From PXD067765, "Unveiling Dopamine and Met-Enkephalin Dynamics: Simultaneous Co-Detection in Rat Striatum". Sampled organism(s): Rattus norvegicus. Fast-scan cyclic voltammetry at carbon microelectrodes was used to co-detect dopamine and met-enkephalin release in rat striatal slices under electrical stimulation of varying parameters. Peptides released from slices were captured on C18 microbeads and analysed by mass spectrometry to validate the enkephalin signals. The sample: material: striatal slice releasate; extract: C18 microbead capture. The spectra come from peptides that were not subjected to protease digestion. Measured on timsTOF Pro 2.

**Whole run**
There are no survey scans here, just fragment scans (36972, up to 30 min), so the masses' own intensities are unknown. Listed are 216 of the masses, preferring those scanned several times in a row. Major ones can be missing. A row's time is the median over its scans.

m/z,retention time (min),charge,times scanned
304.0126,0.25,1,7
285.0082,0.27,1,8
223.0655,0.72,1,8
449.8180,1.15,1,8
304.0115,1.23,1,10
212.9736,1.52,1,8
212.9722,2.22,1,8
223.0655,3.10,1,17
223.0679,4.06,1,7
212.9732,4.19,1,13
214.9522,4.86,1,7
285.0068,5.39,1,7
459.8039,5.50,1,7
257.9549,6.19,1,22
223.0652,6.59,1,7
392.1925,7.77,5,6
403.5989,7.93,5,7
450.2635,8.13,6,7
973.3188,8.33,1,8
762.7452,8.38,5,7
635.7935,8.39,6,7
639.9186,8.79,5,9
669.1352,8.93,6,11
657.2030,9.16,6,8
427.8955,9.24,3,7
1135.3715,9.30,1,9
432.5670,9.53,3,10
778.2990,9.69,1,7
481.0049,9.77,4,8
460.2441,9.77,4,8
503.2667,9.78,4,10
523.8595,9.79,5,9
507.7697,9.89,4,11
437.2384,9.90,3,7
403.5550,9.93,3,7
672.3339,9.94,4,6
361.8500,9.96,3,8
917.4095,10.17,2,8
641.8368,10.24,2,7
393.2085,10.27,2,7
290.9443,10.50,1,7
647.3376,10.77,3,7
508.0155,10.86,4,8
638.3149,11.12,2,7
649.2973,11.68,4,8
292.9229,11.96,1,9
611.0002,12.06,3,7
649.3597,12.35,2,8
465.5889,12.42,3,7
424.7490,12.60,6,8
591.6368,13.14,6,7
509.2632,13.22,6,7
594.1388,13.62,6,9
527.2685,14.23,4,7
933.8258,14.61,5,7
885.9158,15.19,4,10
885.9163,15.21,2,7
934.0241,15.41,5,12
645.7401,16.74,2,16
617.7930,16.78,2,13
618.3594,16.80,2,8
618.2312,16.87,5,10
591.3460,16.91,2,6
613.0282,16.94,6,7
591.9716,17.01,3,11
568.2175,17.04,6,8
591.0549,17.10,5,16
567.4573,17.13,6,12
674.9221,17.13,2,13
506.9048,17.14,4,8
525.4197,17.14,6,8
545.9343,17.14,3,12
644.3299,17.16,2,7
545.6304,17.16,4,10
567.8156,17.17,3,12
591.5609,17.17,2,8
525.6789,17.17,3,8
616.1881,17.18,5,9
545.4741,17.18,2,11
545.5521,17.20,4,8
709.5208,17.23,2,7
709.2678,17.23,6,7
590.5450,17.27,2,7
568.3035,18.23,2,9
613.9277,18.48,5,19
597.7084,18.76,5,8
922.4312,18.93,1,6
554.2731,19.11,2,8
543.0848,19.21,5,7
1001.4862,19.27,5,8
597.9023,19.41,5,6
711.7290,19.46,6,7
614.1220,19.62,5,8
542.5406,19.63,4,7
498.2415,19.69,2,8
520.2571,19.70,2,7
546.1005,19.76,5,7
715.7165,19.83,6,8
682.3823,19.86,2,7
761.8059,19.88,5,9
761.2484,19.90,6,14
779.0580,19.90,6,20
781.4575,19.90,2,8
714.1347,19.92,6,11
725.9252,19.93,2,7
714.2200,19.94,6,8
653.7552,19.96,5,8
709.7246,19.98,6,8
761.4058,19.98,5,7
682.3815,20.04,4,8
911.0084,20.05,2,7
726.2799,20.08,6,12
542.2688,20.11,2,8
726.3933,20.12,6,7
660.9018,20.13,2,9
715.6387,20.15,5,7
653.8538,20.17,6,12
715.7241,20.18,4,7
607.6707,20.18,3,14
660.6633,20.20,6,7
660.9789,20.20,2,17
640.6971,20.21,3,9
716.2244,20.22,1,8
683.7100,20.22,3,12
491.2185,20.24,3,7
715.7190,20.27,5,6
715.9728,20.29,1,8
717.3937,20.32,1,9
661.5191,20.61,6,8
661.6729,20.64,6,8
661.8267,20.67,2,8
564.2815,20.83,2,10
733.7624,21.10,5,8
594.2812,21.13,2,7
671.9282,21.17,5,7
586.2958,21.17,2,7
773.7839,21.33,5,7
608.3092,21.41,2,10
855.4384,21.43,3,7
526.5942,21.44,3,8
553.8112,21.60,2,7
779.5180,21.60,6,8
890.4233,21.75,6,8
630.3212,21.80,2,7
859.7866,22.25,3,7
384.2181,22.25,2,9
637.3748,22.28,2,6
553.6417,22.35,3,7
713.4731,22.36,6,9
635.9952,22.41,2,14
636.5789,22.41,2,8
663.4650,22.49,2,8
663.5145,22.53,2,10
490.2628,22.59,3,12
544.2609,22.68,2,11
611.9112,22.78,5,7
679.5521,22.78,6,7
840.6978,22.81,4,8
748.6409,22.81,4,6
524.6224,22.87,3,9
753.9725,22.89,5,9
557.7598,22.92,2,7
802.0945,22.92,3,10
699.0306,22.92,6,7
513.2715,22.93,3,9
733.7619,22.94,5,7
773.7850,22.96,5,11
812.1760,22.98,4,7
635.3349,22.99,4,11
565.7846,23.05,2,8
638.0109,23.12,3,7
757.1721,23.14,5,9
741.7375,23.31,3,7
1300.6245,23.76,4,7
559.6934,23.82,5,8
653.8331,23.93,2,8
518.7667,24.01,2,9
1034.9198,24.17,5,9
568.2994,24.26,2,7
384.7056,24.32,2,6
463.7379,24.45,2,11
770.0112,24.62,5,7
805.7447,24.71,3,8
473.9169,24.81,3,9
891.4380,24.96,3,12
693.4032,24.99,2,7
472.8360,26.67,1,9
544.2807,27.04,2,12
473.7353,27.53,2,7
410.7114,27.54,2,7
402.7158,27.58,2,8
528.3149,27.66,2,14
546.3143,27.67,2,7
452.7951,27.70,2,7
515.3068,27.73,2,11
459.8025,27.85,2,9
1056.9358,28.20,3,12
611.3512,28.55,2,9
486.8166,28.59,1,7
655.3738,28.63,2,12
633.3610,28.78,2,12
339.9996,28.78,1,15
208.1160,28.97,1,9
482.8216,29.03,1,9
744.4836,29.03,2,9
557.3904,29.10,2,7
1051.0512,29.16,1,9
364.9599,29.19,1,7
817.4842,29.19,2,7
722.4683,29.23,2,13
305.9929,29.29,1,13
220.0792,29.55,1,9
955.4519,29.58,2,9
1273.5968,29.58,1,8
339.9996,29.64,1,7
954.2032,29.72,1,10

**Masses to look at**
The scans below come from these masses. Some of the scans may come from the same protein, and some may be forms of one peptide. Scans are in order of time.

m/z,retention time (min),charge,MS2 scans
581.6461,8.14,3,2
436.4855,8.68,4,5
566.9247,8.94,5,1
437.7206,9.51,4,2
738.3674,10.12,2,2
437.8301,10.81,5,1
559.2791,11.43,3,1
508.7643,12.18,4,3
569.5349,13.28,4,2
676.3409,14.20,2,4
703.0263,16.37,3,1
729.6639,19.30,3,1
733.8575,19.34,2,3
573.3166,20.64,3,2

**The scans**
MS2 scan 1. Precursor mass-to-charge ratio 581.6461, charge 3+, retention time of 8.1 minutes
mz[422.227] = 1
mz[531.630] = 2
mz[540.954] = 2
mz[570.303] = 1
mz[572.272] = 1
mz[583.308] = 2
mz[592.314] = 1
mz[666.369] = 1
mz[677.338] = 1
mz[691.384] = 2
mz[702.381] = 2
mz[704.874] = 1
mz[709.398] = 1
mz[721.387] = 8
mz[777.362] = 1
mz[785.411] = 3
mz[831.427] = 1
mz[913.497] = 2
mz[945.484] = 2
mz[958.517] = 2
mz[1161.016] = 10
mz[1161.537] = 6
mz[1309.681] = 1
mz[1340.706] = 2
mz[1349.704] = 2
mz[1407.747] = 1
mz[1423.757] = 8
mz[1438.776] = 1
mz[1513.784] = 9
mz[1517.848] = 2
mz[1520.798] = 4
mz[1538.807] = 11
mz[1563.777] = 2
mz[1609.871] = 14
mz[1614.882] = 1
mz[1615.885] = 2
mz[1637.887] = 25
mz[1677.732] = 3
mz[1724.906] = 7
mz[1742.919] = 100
Fragment ions: y8 785.411 | y9 913.497 | y12²⁺ 592.314 | y15 1513.784 | b7 702.381 | b9 958.517 | b14²⁺ 721.387 | b15 1538.807 | b16 1637.887 | y12-H2O²⁺ 583.308 | y14-NH3²⁺ 691.384 | b14-H2O 1423.757 | b15-H2O 1520.798 | a16 1609.871 | p 1742.919
Ranked matches:
- TKDKSAAQKNKGPSPVS (99%)
Source protein: Solute carrier family 12 member 5 (Slc12a5, Q63633)

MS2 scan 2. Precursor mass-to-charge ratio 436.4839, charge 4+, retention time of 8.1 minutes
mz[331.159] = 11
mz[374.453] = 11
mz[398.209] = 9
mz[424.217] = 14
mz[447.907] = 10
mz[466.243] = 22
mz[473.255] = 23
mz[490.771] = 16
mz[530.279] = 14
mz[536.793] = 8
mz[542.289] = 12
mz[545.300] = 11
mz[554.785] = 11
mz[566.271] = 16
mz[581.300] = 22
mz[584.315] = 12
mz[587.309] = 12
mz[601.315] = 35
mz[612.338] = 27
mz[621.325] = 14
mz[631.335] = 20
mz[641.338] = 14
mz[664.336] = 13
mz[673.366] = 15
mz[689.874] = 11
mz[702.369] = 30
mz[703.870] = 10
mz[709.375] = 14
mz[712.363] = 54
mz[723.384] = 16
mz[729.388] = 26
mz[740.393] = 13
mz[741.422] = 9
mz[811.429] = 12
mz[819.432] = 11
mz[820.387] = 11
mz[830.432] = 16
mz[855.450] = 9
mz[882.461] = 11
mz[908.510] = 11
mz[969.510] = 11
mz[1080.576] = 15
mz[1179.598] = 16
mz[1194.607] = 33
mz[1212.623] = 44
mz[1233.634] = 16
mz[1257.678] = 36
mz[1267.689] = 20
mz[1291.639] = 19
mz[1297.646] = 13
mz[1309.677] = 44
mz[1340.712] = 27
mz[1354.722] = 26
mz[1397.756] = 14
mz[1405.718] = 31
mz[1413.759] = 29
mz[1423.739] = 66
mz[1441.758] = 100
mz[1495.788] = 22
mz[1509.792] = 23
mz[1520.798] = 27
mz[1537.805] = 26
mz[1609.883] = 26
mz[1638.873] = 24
Fragment ions: y13³⁺ 424.217 | b4 473.255 | b6 631.335 | b7 702.369 | b8 830.432 | b10²⁺ 536.793 | b12 1257.678 | b13 1354.722 | b14 1441.758 | b16²⁺ 819.432 | y15-H2O 1495.788 | b5-H2O 542.289 | b14-H2O 1423.739 | b14-H2O²⁺ 712.363 | b15-H2O 1520.798 | a14 1413.759 | DKS internal 331.159
Ranked matches:
- TKDKSAAQKNKGPSPVS (99%)
Source protein: Solute carrier family 12 member 5 (Slc12a5, Q63633)

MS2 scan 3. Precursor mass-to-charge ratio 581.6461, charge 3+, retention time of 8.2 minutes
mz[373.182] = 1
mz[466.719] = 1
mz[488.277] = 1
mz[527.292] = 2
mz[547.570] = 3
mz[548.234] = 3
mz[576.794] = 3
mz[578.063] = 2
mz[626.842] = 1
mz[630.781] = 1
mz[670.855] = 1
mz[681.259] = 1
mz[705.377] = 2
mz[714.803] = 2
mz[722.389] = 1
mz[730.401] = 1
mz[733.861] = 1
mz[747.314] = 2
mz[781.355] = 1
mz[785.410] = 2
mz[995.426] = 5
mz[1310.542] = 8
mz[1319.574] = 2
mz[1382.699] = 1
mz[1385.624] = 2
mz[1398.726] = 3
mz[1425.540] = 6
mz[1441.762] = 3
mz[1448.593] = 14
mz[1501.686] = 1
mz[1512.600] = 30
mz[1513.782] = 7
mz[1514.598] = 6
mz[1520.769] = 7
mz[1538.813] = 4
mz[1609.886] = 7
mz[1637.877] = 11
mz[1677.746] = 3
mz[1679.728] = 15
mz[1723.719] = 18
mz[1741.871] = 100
The same precursor as scan 1 and at about the same time. The peaks in common include scan 1's b15, b16, y8 and y15.
Fragment ions: y8 785.410 | y15 1513.782 | b14 1441.762 | b15 1538.813 | b16 1637.877 | a16 1609.886
Ranked matches:
- TKDKSAAQKNKGPSPVS (90%)
Source protein: Solute carrier family 12 member 5 (Slc12a5, Q63633)

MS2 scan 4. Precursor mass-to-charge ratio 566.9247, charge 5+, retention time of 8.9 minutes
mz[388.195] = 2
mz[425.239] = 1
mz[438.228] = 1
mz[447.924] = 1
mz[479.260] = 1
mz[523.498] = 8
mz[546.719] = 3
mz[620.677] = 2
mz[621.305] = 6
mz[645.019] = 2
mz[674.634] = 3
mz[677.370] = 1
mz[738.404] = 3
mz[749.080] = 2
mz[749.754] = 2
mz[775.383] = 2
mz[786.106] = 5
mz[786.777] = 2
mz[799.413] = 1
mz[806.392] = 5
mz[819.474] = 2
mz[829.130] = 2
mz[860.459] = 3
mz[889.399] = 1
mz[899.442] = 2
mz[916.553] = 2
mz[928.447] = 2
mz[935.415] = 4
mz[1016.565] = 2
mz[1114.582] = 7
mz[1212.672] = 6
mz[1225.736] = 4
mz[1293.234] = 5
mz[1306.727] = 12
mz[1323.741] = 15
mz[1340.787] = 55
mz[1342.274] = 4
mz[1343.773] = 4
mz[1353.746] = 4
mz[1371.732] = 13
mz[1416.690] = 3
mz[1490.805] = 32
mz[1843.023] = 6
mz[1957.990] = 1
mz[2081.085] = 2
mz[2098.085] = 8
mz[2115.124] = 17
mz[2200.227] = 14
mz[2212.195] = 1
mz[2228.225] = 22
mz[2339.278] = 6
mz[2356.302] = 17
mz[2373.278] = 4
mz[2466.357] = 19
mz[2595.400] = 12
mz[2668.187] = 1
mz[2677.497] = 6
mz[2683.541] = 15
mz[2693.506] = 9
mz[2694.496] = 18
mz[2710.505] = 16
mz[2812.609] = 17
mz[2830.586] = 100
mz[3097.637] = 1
Fragment ions: y12 1353.746 | y12²⁺ 677.370 | y13 1490.805 | b10 1225.736 | b11 1340.787 | b15³⁺ 620.677 | b18 2115.124 | b19 2228.225 | b19²⁺ 1114.582 | b20 2356.302 | b20³⁺ 786.106 | b22²⁺ 1306.727 | y22-H2O²⁺ 1293.234 | b11-NH3 1323.741 | b15-NH3 1843.023 | b18-NH3 2098.085 | b20-NH3 2339.278 | b21-H2O 2466.357 | b22-NH3 2595.400 | b23-H2O 2693.506 | b23-NH3 2694.496 | a19 2200.227 | p 2830.586
Ranked matches:
- KVKRNVSERKDHRPETPGIKQKVT (80%)
Source protein: Pleckstrin and Sec7 domain containing 3 (Psd3, A0A8I5Y8H6), if the peptide is right

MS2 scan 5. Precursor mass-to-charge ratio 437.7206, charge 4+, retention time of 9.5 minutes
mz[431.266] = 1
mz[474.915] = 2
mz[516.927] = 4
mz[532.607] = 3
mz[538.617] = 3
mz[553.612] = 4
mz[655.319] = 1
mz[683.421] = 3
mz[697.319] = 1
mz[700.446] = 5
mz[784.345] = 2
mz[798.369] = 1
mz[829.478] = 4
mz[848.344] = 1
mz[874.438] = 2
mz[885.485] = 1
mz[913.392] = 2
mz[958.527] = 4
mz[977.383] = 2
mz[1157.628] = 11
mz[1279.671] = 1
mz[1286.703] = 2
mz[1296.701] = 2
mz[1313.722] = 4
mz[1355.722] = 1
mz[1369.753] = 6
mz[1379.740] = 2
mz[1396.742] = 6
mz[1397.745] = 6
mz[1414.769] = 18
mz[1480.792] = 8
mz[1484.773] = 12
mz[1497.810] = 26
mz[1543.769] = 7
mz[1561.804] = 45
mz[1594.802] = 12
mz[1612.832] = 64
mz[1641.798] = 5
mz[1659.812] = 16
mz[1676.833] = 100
Fragment ions: y3 431.266 | y5 700.446 | y6 829.478 | y7 958.527 | y9 1157.628 | y10 1313.722 | y11 1414.769 | y12 1561.804 | y13 1676.833 | y5-NH3 683.421 | y10-NH3 1296.701 | y11-H2O 1396.742 | y11-NH3 1397.745 | y12-CH4SO 1497.810 | y12-H2O 1543.769 | y13-CH4SO 1612.832 | y13-NH3 1659.812 | p²⁺ 874.438
Ranked matches:
- ADM[Oxidation]TRAQEELRKRQ (95%)
Source protein: Transcription elongation factor A like 3 (Tceal6, M0RBL8)

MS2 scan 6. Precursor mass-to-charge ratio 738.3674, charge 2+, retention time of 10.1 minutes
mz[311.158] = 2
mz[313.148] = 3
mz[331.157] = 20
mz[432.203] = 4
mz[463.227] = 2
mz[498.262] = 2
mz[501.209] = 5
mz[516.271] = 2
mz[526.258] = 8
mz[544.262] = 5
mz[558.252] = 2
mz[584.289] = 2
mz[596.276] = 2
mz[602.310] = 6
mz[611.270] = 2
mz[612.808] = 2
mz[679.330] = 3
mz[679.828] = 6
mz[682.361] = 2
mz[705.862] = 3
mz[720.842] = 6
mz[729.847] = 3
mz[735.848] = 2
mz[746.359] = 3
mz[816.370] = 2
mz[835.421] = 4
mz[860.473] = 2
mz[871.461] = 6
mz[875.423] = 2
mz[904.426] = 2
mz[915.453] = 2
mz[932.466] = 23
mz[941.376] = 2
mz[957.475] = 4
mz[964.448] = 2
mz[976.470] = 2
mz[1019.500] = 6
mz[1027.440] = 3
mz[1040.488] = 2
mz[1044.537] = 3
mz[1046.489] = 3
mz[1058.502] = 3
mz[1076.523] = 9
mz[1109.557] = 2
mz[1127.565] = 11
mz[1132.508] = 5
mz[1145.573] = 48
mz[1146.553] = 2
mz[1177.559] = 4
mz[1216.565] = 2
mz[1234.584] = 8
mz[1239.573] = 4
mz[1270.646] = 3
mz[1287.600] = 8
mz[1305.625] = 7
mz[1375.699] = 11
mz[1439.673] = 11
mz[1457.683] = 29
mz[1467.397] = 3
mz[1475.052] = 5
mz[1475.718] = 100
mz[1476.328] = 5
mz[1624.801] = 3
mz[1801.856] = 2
Fragment ions: y3 331.157 | y4 432.203 | y8 835.421 | y9 932.466 | y10 1019.500 | y11 1076.523 | y12 1177.559 | y13 1234.584 | y14 1305.625 | b7 544.262 | b11 957.475 | b12 1044.537 | b13 1145.573 | y3-H2O 313.148 | y5-H2O 501.209 | y9-NH3 915.453 | y11-H2O 1058.502 | y13-H2O 1216.565 | y14-H2O 1287.600 | y15-H2O²⁺ 679.828 | b7-H2O 526.258 | b13-H2O 1127.565 | b14-H2O²⁺ 612.808 | a7 516.271 | p-NH3²⁺ 729.847 | p 1475.718 | PSKTST internal 602.310
Ranked matches:
- VAAGTGSPSKTSTPNT (99%)
Source protein: LIM and calponin homology domains 1 (Limch1, A0A8I5XVC5)

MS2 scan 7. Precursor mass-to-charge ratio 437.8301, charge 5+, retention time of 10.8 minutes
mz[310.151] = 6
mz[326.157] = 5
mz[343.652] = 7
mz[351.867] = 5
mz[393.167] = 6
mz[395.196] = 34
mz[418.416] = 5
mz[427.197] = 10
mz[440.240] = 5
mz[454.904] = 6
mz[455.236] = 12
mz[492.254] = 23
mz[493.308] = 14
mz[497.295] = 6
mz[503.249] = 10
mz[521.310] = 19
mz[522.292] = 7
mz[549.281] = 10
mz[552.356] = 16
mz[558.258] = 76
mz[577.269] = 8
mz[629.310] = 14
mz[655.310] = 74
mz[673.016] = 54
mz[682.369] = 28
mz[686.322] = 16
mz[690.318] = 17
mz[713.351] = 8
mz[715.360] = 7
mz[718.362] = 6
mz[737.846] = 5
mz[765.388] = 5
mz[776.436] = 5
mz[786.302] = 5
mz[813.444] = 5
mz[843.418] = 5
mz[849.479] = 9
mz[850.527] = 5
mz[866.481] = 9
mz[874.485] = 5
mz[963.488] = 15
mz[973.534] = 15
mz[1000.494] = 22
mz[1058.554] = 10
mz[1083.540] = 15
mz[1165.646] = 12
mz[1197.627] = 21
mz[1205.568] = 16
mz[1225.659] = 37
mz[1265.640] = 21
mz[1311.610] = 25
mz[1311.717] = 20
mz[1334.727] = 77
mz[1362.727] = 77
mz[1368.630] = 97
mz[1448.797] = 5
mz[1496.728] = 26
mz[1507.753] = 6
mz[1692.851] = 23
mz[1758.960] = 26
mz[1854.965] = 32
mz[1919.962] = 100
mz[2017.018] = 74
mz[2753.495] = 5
Fragment ions: y3 395.196 | y4 558.258 | y5 655.310 | y10 1311.610 | y11 1368.630 | y12 1496.728 | y14 1692.851 | y16 1919.962 | y17 2017.018 | y17³⁺ 673.016 | y17-NH3²⁺ 1000.494 | PARPV internal 521.310
Ranked matches:
- APPARPVKGAYREHPYGRY (99%)
Source protein: KH domain-containing, RNA-binding, signal transduction-associated protein 1 (Khdrbs1, Q91V33)

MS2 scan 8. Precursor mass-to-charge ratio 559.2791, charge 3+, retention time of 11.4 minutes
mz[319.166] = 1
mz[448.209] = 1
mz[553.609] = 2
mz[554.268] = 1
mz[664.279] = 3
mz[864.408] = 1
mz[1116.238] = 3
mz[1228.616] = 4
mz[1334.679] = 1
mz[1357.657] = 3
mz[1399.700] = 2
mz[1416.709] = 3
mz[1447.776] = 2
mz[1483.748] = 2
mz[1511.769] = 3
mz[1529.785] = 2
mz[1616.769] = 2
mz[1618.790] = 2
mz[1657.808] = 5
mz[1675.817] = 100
Fragment ions: y3 319.166 | y4 448.209 | y6 664.279 | y8 864.408 | b10 1228.616 | b11 1357.657 | b4-NH3 554.268 | p-NH3³⁺ 553.609 | p 1675.817
Ranked matches:
- REREIQSITDESRG (90%)
Source protein: Solute carrier family 12 member 5 (Slc12a5, Q63633)

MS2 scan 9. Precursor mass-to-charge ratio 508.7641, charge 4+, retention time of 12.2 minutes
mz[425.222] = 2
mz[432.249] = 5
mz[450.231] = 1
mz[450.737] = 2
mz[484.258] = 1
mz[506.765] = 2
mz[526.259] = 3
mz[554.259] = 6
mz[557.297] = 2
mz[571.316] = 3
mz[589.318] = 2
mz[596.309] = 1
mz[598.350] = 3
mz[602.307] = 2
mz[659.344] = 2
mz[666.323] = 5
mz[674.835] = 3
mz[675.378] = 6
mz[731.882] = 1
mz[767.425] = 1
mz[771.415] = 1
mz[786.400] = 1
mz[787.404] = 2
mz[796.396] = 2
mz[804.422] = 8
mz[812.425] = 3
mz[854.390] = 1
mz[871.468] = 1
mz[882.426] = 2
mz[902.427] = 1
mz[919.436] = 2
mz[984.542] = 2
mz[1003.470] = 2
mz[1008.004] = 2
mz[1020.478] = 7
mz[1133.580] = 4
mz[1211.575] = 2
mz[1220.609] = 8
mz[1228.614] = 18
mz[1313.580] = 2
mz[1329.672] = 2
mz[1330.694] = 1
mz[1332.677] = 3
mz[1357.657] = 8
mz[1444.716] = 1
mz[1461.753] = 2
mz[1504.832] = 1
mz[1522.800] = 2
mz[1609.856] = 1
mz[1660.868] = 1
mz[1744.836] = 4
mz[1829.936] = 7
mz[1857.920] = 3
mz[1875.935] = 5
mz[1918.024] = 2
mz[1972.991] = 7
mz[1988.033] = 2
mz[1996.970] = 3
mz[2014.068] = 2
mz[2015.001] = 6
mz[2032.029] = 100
Relative to scan 8, this peptide measures about 356.21 Da heavier. Recurring here: scan 8's b10 and b11. Shifted by that mass: scan 8's y3 to 675.378 (y6 here), y4 to 804.422 (y7 here), y6 to 1020.478 (y9 here), y8 to 1220.609 (y11 here).
Fragment ions: y4 432.249 | y6 675.378 | y7 804.422 | y8 919.436 | y9 1020.478 | y10 1133.580 | y11 1220.609 | y12²⁺ 674.835 | y13 1461.753 | y16 1875.935 | b6 812.425 | b7²⁺ 450.231 | b8²⁺ 506.765 | b9²⁺ 557.297 | b10 1228.614 | b11 1357.657 | b15 1744.836 | b16 1857.920 | y5-NH3 571.316 | y7-H2O 786.400 | y7-NH3 787.404 | y8-NH3 902.427 | y9-NH3 1003.470 | y11-NH3²⁺ 602.307 | y12-NH3²⁺ 666.323 | b3-NH3 425.222 | b4-NH3 554.259 | b7-NH3 882.426 | b10-NH3 1211.575 | a11 1329.672 | a16 1829.936 | p 2032.029 | a11 iso1 1330.694
Ranked matches:
- REREIQSITDESRGSIR (99%)
Source protein: Solute carrier family 12 member 5 (Slc12a5, Q63633)

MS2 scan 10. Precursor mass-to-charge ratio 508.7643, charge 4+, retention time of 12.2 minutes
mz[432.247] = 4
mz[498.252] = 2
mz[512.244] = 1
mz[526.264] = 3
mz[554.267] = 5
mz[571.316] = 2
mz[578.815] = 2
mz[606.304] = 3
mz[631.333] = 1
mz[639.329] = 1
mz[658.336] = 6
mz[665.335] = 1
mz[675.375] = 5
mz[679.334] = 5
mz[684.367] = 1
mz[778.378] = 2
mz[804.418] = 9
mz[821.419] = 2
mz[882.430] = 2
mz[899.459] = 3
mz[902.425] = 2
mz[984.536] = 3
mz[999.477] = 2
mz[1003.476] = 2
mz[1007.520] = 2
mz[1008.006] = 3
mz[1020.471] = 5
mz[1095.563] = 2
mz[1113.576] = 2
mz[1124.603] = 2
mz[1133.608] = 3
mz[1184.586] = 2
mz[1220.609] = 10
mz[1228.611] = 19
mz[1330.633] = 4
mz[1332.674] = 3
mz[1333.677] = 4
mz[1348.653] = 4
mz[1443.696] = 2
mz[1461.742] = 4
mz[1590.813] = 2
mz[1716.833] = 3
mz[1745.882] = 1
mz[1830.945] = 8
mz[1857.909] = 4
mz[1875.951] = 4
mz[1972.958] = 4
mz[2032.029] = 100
The same precursor as scan 9 and at about the same time. Shared peaks include that scan's b16, y4, y6, y7, y9, y11, y13 and y16.
Fragment ions: y4 432.247 | y6 675.375 | y7 804.418 | y9 1020.471 | y10 1133.608 | y11 1220.609 | y12 1348.653 | y13 1461.742 | y14 1590.813 | y16 1875.951 | b5 684.367 | b7 899.459 | b9 1113.576 | b10 1228.611 | b11²⁺ 679.334 | b16 1857.909 | y5-NH3 571.316 | y6-NH3 658.336 | y8-NH3 902.425 | y9-NH3 1003.476 | y12-H2O 1330.633 | y13-H2O 1443.696 | b4-NH3 554.267 | b7-NH3 882.430 | b8-NH3²⁺ 498.252 | b9-H2O 1095.563 | b10-NH3²⁺ 606.304 | p 2032.029
Ranked matches:
- REREIQSITDESRGSIR (99%)
Source protein: Solute carrier family 12 member 5 (Slc12a5, Q63633)

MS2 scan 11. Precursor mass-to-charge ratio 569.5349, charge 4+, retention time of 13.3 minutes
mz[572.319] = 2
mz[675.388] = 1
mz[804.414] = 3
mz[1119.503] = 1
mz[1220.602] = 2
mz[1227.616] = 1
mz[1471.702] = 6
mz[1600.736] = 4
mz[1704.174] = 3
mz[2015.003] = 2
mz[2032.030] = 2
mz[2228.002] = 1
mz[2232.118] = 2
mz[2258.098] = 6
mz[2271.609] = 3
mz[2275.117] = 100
Compared with scan 10, this peptide measures about 243.08 Da heavier. Shared peaks include that scan's y6, y7 and y11. Moved by the same mass: scan 10's b10 to 1471.702 (b12 here).
Fragment ions: y6 675.388 | y7 804.414 | y11 1220.602 | y17 2032.030 | b12 1471.702 | b13 1600.736 | y17-NH3 2015.003 | p 2275.117
Ranked matches:
- NEREREIQSITDESRGSIR (60%)
Source protein: Solute carrier family 12 member 5 (Slc12a5, Q63633), if the peptide is right

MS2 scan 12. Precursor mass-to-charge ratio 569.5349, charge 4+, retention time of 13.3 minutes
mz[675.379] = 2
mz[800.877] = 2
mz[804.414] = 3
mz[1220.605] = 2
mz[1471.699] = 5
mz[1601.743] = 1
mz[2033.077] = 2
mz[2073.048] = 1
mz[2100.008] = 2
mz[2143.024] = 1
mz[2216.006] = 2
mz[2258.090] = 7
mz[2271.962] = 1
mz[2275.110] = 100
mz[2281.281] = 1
Compared with scan 10, the neutral mass is about 243.08 Da heavier. The peaks in common include scan 10's y6, y7 and y11. Shifted by that mass, divided by the ion's charge: scan 10's b10 to 1471.699 (b12 here), b11²⁺ to 800.877 (b13²⁺ here).
Fragment ions: y6 675.379 | y7 804.414 | y11 1220.605 | b12 1471.699 | b13²⁺ 800.877 | y18-H2O 2143.024 | p 2275.110
Ranked matches:
- NEREREIQSITDESRGSIR (60%)
Source protein: Solute carrier family 12 member 5 (Slc12a5, Q63633), if the peptide is right

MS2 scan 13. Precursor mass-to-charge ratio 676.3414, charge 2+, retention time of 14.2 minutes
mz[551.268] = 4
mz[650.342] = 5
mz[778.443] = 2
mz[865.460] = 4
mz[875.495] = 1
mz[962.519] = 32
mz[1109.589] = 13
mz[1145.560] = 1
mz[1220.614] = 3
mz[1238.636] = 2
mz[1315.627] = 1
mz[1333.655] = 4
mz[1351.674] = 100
Fragment ions: y5 551.268 | y6 650.342 | y7 778.443 | y8 865.460 | y9 962.519 | y10 1109.589 | y11 1238.636 | b10 1145.560 | y11-H2O 1220.614 | p 1351.674
Ranked matches:
- [Acetyl]-AEFPSKVSTRTS (99%)
Source protein: Plasmolipin (Pllp, P47987)

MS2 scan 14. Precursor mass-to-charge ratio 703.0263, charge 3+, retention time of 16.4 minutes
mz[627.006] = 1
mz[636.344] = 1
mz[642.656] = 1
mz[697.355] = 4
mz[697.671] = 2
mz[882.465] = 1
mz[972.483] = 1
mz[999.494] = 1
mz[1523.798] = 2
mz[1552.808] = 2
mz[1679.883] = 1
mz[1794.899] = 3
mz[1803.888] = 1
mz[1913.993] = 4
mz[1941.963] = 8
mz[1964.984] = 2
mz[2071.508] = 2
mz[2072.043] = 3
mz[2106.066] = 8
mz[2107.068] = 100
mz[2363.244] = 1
Fragment ions: y18 1964.984 | b9 882.465 | b17 1679.883 | b18 1794.899 | b19 1941.963 | a19 1913.993 | p-NH3³⁺ 697.355 | p 2107.068
Ranked matches:
- AAQKNKGPSPVSSEGIKDFF (90%)
Source protein: Solute carrier family 12 member 5 (Slc12a5, Q63633)

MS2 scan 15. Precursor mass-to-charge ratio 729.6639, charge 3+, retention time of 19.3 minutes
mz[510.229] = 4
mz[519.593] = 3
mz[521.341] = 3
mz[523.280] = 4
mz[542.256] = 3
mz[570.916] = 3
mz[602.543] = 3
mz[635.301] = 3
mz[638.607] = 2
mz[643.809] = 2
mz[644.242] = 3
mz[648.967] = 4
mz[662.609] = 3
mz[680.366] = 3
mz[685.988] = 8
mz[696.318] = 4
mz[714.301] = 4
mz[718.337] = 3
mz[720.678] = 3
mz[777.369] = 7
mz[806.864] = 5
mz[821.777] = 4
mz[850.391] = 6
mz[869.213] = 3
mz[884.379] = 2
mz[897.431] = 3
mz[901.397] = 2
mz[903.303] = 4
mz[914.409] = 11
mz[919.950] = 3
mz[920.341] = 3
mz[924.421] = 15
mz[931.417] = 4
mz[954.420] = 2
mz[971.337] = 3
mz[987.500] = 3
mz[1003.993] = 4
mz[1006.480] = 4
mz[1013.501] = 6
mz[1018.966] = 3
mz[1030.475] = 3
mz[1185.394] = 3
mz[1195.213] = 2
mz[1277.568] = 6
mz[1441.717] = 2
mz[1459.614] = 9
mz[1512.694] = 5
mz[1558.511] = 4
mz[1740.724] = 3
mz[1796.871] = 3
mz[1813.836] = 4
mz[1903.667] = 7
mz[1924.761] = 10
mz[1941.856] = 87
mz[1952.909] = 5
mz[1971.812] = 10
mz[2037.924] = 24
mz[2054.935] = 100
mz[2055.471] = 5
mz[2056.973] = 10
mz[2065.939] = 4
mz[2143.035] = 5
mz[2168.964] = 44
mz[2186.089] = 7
Fragment ions: y7 901.397 | b7 777.369 | b11²⁺ 643.809 | b13 1512.694 | b15²⁺ 914.409 | b16 1941.856 | b17 2054.935 | y7-NH3 884.379 | y16-H2O 1952.909 | b17-NH3 2037.924 | b17-H2O²⁺ 1018.966 | FSM[Oxidation]K internal 510.229
Ranked matches:
- SEGIKDFFSM[Oxidation]KPEWENLN (90%)
Source protein: Solute carrier family 12 member 5 (Slc12a5, Q63633)

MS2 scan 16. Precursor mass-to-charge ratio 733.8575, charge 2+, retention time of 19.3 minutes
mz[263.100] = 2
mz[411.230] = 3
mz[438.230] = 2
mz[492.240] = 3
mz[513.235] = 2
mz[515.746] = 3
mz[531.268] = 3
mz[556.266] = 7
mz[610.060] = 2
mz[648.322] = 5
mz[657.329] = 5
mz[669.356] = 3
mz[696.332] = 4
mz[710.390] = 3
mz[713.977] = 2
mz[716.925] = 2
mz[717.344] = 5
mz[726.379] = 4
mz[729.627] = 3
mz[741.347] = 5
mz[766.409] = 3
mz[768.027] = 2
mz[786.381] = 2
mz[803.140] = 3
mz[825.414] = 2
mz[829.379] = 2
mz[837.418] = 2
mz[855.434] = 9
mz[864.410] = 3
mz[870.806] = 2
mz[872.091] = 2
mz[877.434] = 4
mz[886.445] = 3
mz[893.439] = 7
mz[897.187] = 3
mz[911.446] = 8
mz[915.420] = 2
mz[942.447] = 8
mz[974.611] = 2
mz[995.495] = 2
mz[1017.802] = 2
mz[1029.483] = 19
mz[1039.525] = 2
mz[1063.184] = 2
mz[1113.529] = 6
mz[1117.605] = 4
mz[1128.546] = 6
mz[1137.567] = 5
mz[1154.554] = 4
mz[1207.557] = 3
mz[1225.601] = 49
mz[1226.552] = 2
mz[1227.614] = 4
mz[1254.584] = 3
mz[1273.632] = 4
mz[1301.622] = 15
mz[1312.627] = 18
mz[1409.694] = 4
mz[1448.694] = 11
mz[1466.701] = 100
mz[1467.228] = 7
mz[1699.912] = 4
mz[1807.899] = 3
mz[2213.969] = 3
Compared with scan 14, the neutral mass is about 640.36 Da lighter. Moved by the same mass: scan 14's b17 to 1039.525 (b11 here), b18 to 1154.554 (b12 here), b19 to 1301.622 (b13 here).
Fragment ions: y4 556.266 | y5 669.356 | y6 726.379 | y7 855.434 | y8 942.447 | y9 1029.483 | y10 1128.546 | y11 1225.601 | y12 1312.627 | y13 1409.694 | b5 438.230 | b8 741.347 | b10 911.446 | b11 1039.525 | b12 1154.554 | b13 1301.622 | y7-H2O 837.418 | y13-H2O²⁺ 696.332 | b10-H2O 893.439 | a13 1273.632 | p 1466.701 | DF internal 263.100
Ranked matches:
- GPSPVSSEGIKDFF (99%)
Source protein: Solute carrier family 12 member 5 (Slc12a5, Q63633)

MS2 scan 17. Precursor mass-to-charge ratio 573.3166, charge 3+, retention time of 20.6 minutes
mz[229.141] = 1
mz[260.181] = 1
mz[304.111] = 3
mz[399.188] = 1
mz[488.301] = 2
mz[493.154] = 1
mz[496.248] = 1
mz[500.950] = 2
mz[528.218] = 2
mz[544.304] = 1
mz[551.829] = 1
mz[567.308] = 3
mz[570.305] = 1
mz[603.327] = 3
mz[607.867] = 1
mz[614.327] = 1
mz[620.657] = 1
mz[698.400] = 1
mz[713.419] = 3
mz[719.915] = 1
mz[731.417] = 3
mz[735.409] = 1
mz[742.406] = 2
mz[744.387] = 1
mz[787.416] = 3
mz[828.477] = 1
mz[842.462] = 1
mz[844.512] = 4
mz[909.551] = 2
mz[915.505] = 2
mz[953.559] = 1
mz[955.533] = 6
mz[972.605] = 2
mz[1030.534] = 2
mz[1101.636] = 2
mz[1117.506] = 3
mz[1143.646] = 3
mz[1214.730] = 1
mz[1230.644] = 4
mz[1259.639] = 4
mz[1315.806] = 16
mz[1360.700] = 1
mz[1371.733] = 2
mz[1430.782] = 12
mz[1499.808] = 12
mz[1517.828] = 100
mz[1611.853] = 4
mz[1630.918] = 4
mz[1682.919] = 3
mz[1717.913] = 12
Fragment ions: y4 488.301 | y5 603.327 | y6 731.417 | y7 844.512 | y8 972.605 | y9 1101.636 | y10 1214.730 | y10²⁺ 607.867 | y11 1315.806 | y12 1430.782 | y13 1517.828 | y14 1630.918 | y14³⁺ 544.304 | b11 1230.644 | y6-H2O 713.419 | y13-H2O 1499.808 | p-H2O³⁺ 567.308 | SDT internal 304.111
Ranked matches:
- SLSDTIEKLKDEVLK (99%)
Source protein: Dynactin subunit 1 (Dctn1, P28023)

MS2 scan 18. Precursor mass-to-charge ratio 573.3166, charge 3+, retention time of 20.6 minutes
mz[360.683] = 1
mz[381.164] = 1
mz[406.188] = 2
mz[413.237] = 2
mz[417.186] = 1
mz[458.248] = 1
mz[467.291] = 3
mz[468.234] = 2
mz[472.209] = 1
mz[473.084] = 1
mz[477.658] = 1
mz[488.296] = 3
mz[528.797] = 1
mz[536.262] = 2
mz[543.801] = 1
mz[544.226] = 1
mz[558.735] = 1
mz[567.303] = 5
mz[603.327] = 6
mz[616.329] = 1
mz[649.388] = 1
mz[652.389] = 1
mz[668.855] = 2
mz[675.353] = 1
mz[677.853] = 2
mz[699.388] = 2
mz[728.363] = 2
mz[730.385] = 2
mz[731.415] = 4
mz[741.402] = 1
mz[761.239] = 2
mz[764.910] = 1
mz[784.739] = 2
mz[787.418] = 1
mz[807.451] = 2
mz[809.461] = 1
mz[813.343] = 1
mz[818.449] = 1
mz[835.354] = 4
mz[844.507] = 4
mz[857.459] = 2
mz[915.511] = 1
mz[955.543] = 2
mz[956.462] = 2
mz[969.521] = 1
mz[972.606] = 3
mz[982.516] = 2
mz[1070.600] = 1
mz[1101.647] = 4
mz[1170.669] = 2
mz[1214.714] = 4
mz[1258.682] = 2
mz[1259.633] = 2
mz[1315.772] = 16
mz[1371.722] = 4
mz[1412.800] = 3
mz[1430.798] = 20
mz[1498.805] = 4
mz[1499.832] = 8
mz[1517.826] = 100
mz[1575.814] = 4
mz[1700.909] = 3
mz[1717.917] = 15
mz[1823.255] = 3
The same precursor as scan 17 and at about the same time. Shared peaks include that scan's y5, y6, y7, y8, y9, y10, y12 and y13.
Fragment ions: y4 488.296 | y5 603.327 | y6 731.415 | y7 844.507 | y8 972.606 | y9 1101.647 | y10 1214.714 | y11 1315.772 | y12 1430.798 | y13 1517.826 | y11-H2O²⁺ 649.388 | y12-H2O 1412.800 | y13-H2O 1499.832 | y14-NH3²⁺ 807.451 | b9-H2O 969.521 | p-H2O³⁺ 567.303
Ranked matches:
- SLSDTIEKLKDEVLK (99%)
Source protein: Dynactin subunit 1 (Dctn1, P28023)

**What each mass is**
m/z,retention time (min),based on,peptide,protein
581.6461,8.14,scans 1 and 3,TKDKSAAQKNKGPSPVS,Slc12a5
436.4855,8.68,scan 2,TKDKSAAQKNKGPSPVS,Slc12a5
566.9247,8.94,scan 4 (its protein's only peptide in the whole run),KVKRNVSERKDHRPETPGIKQKVT (uncertain),"Psd3, if the peptide is right (rests on one peptide)"
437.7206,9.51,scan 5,ADM[Oxidation]TRAQEELRKRQ,Tceal6
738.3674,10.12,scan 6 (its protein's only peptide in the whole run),VAAGTGSPSKTSTPNT,Limch1 (rests on one peptide)
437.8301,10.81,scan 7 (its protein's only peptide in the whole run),APPARPVKGAYREHPYGRY,Khdrbs1 (rests on one peptide)
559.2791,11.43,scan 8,REREIQSITDESRG,Slc12a5
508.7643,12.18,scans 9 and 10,REREIQSITDESRGSIR,Slc12a5
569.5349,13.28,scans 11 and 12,NEREREIQSITDESRGSIR (uncertain),"Slc12a5, if the peptide is right"
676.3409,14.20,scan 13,[Acetyl]-AEFPSKVSTRTS,Pllp
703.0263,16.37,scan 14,AAQKNKGPSPVSSEGIKDFF,Slc12a5
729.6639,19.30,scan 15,SEGIKDFFSM[Oxidation]KPEWENLN,Slc12a5
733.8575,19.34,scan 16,GPSPVSSEGIKDFF,Slc12a5
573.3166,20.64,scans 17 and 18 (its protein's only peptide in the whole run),SLSDTIEKLKDEVLK,Dctn1 (rests on one peptide)

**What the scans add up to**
- Scans 1, 2, 3, 8, 9, 10, 14, 15 and 16: 6 peptides of Solute carrier family 12 member 5 (Slc12a5, Q63633). These scans cover residues 949-965 and 1032-1066 of its 1139 residues. Scans 11 and 12 may belong here too.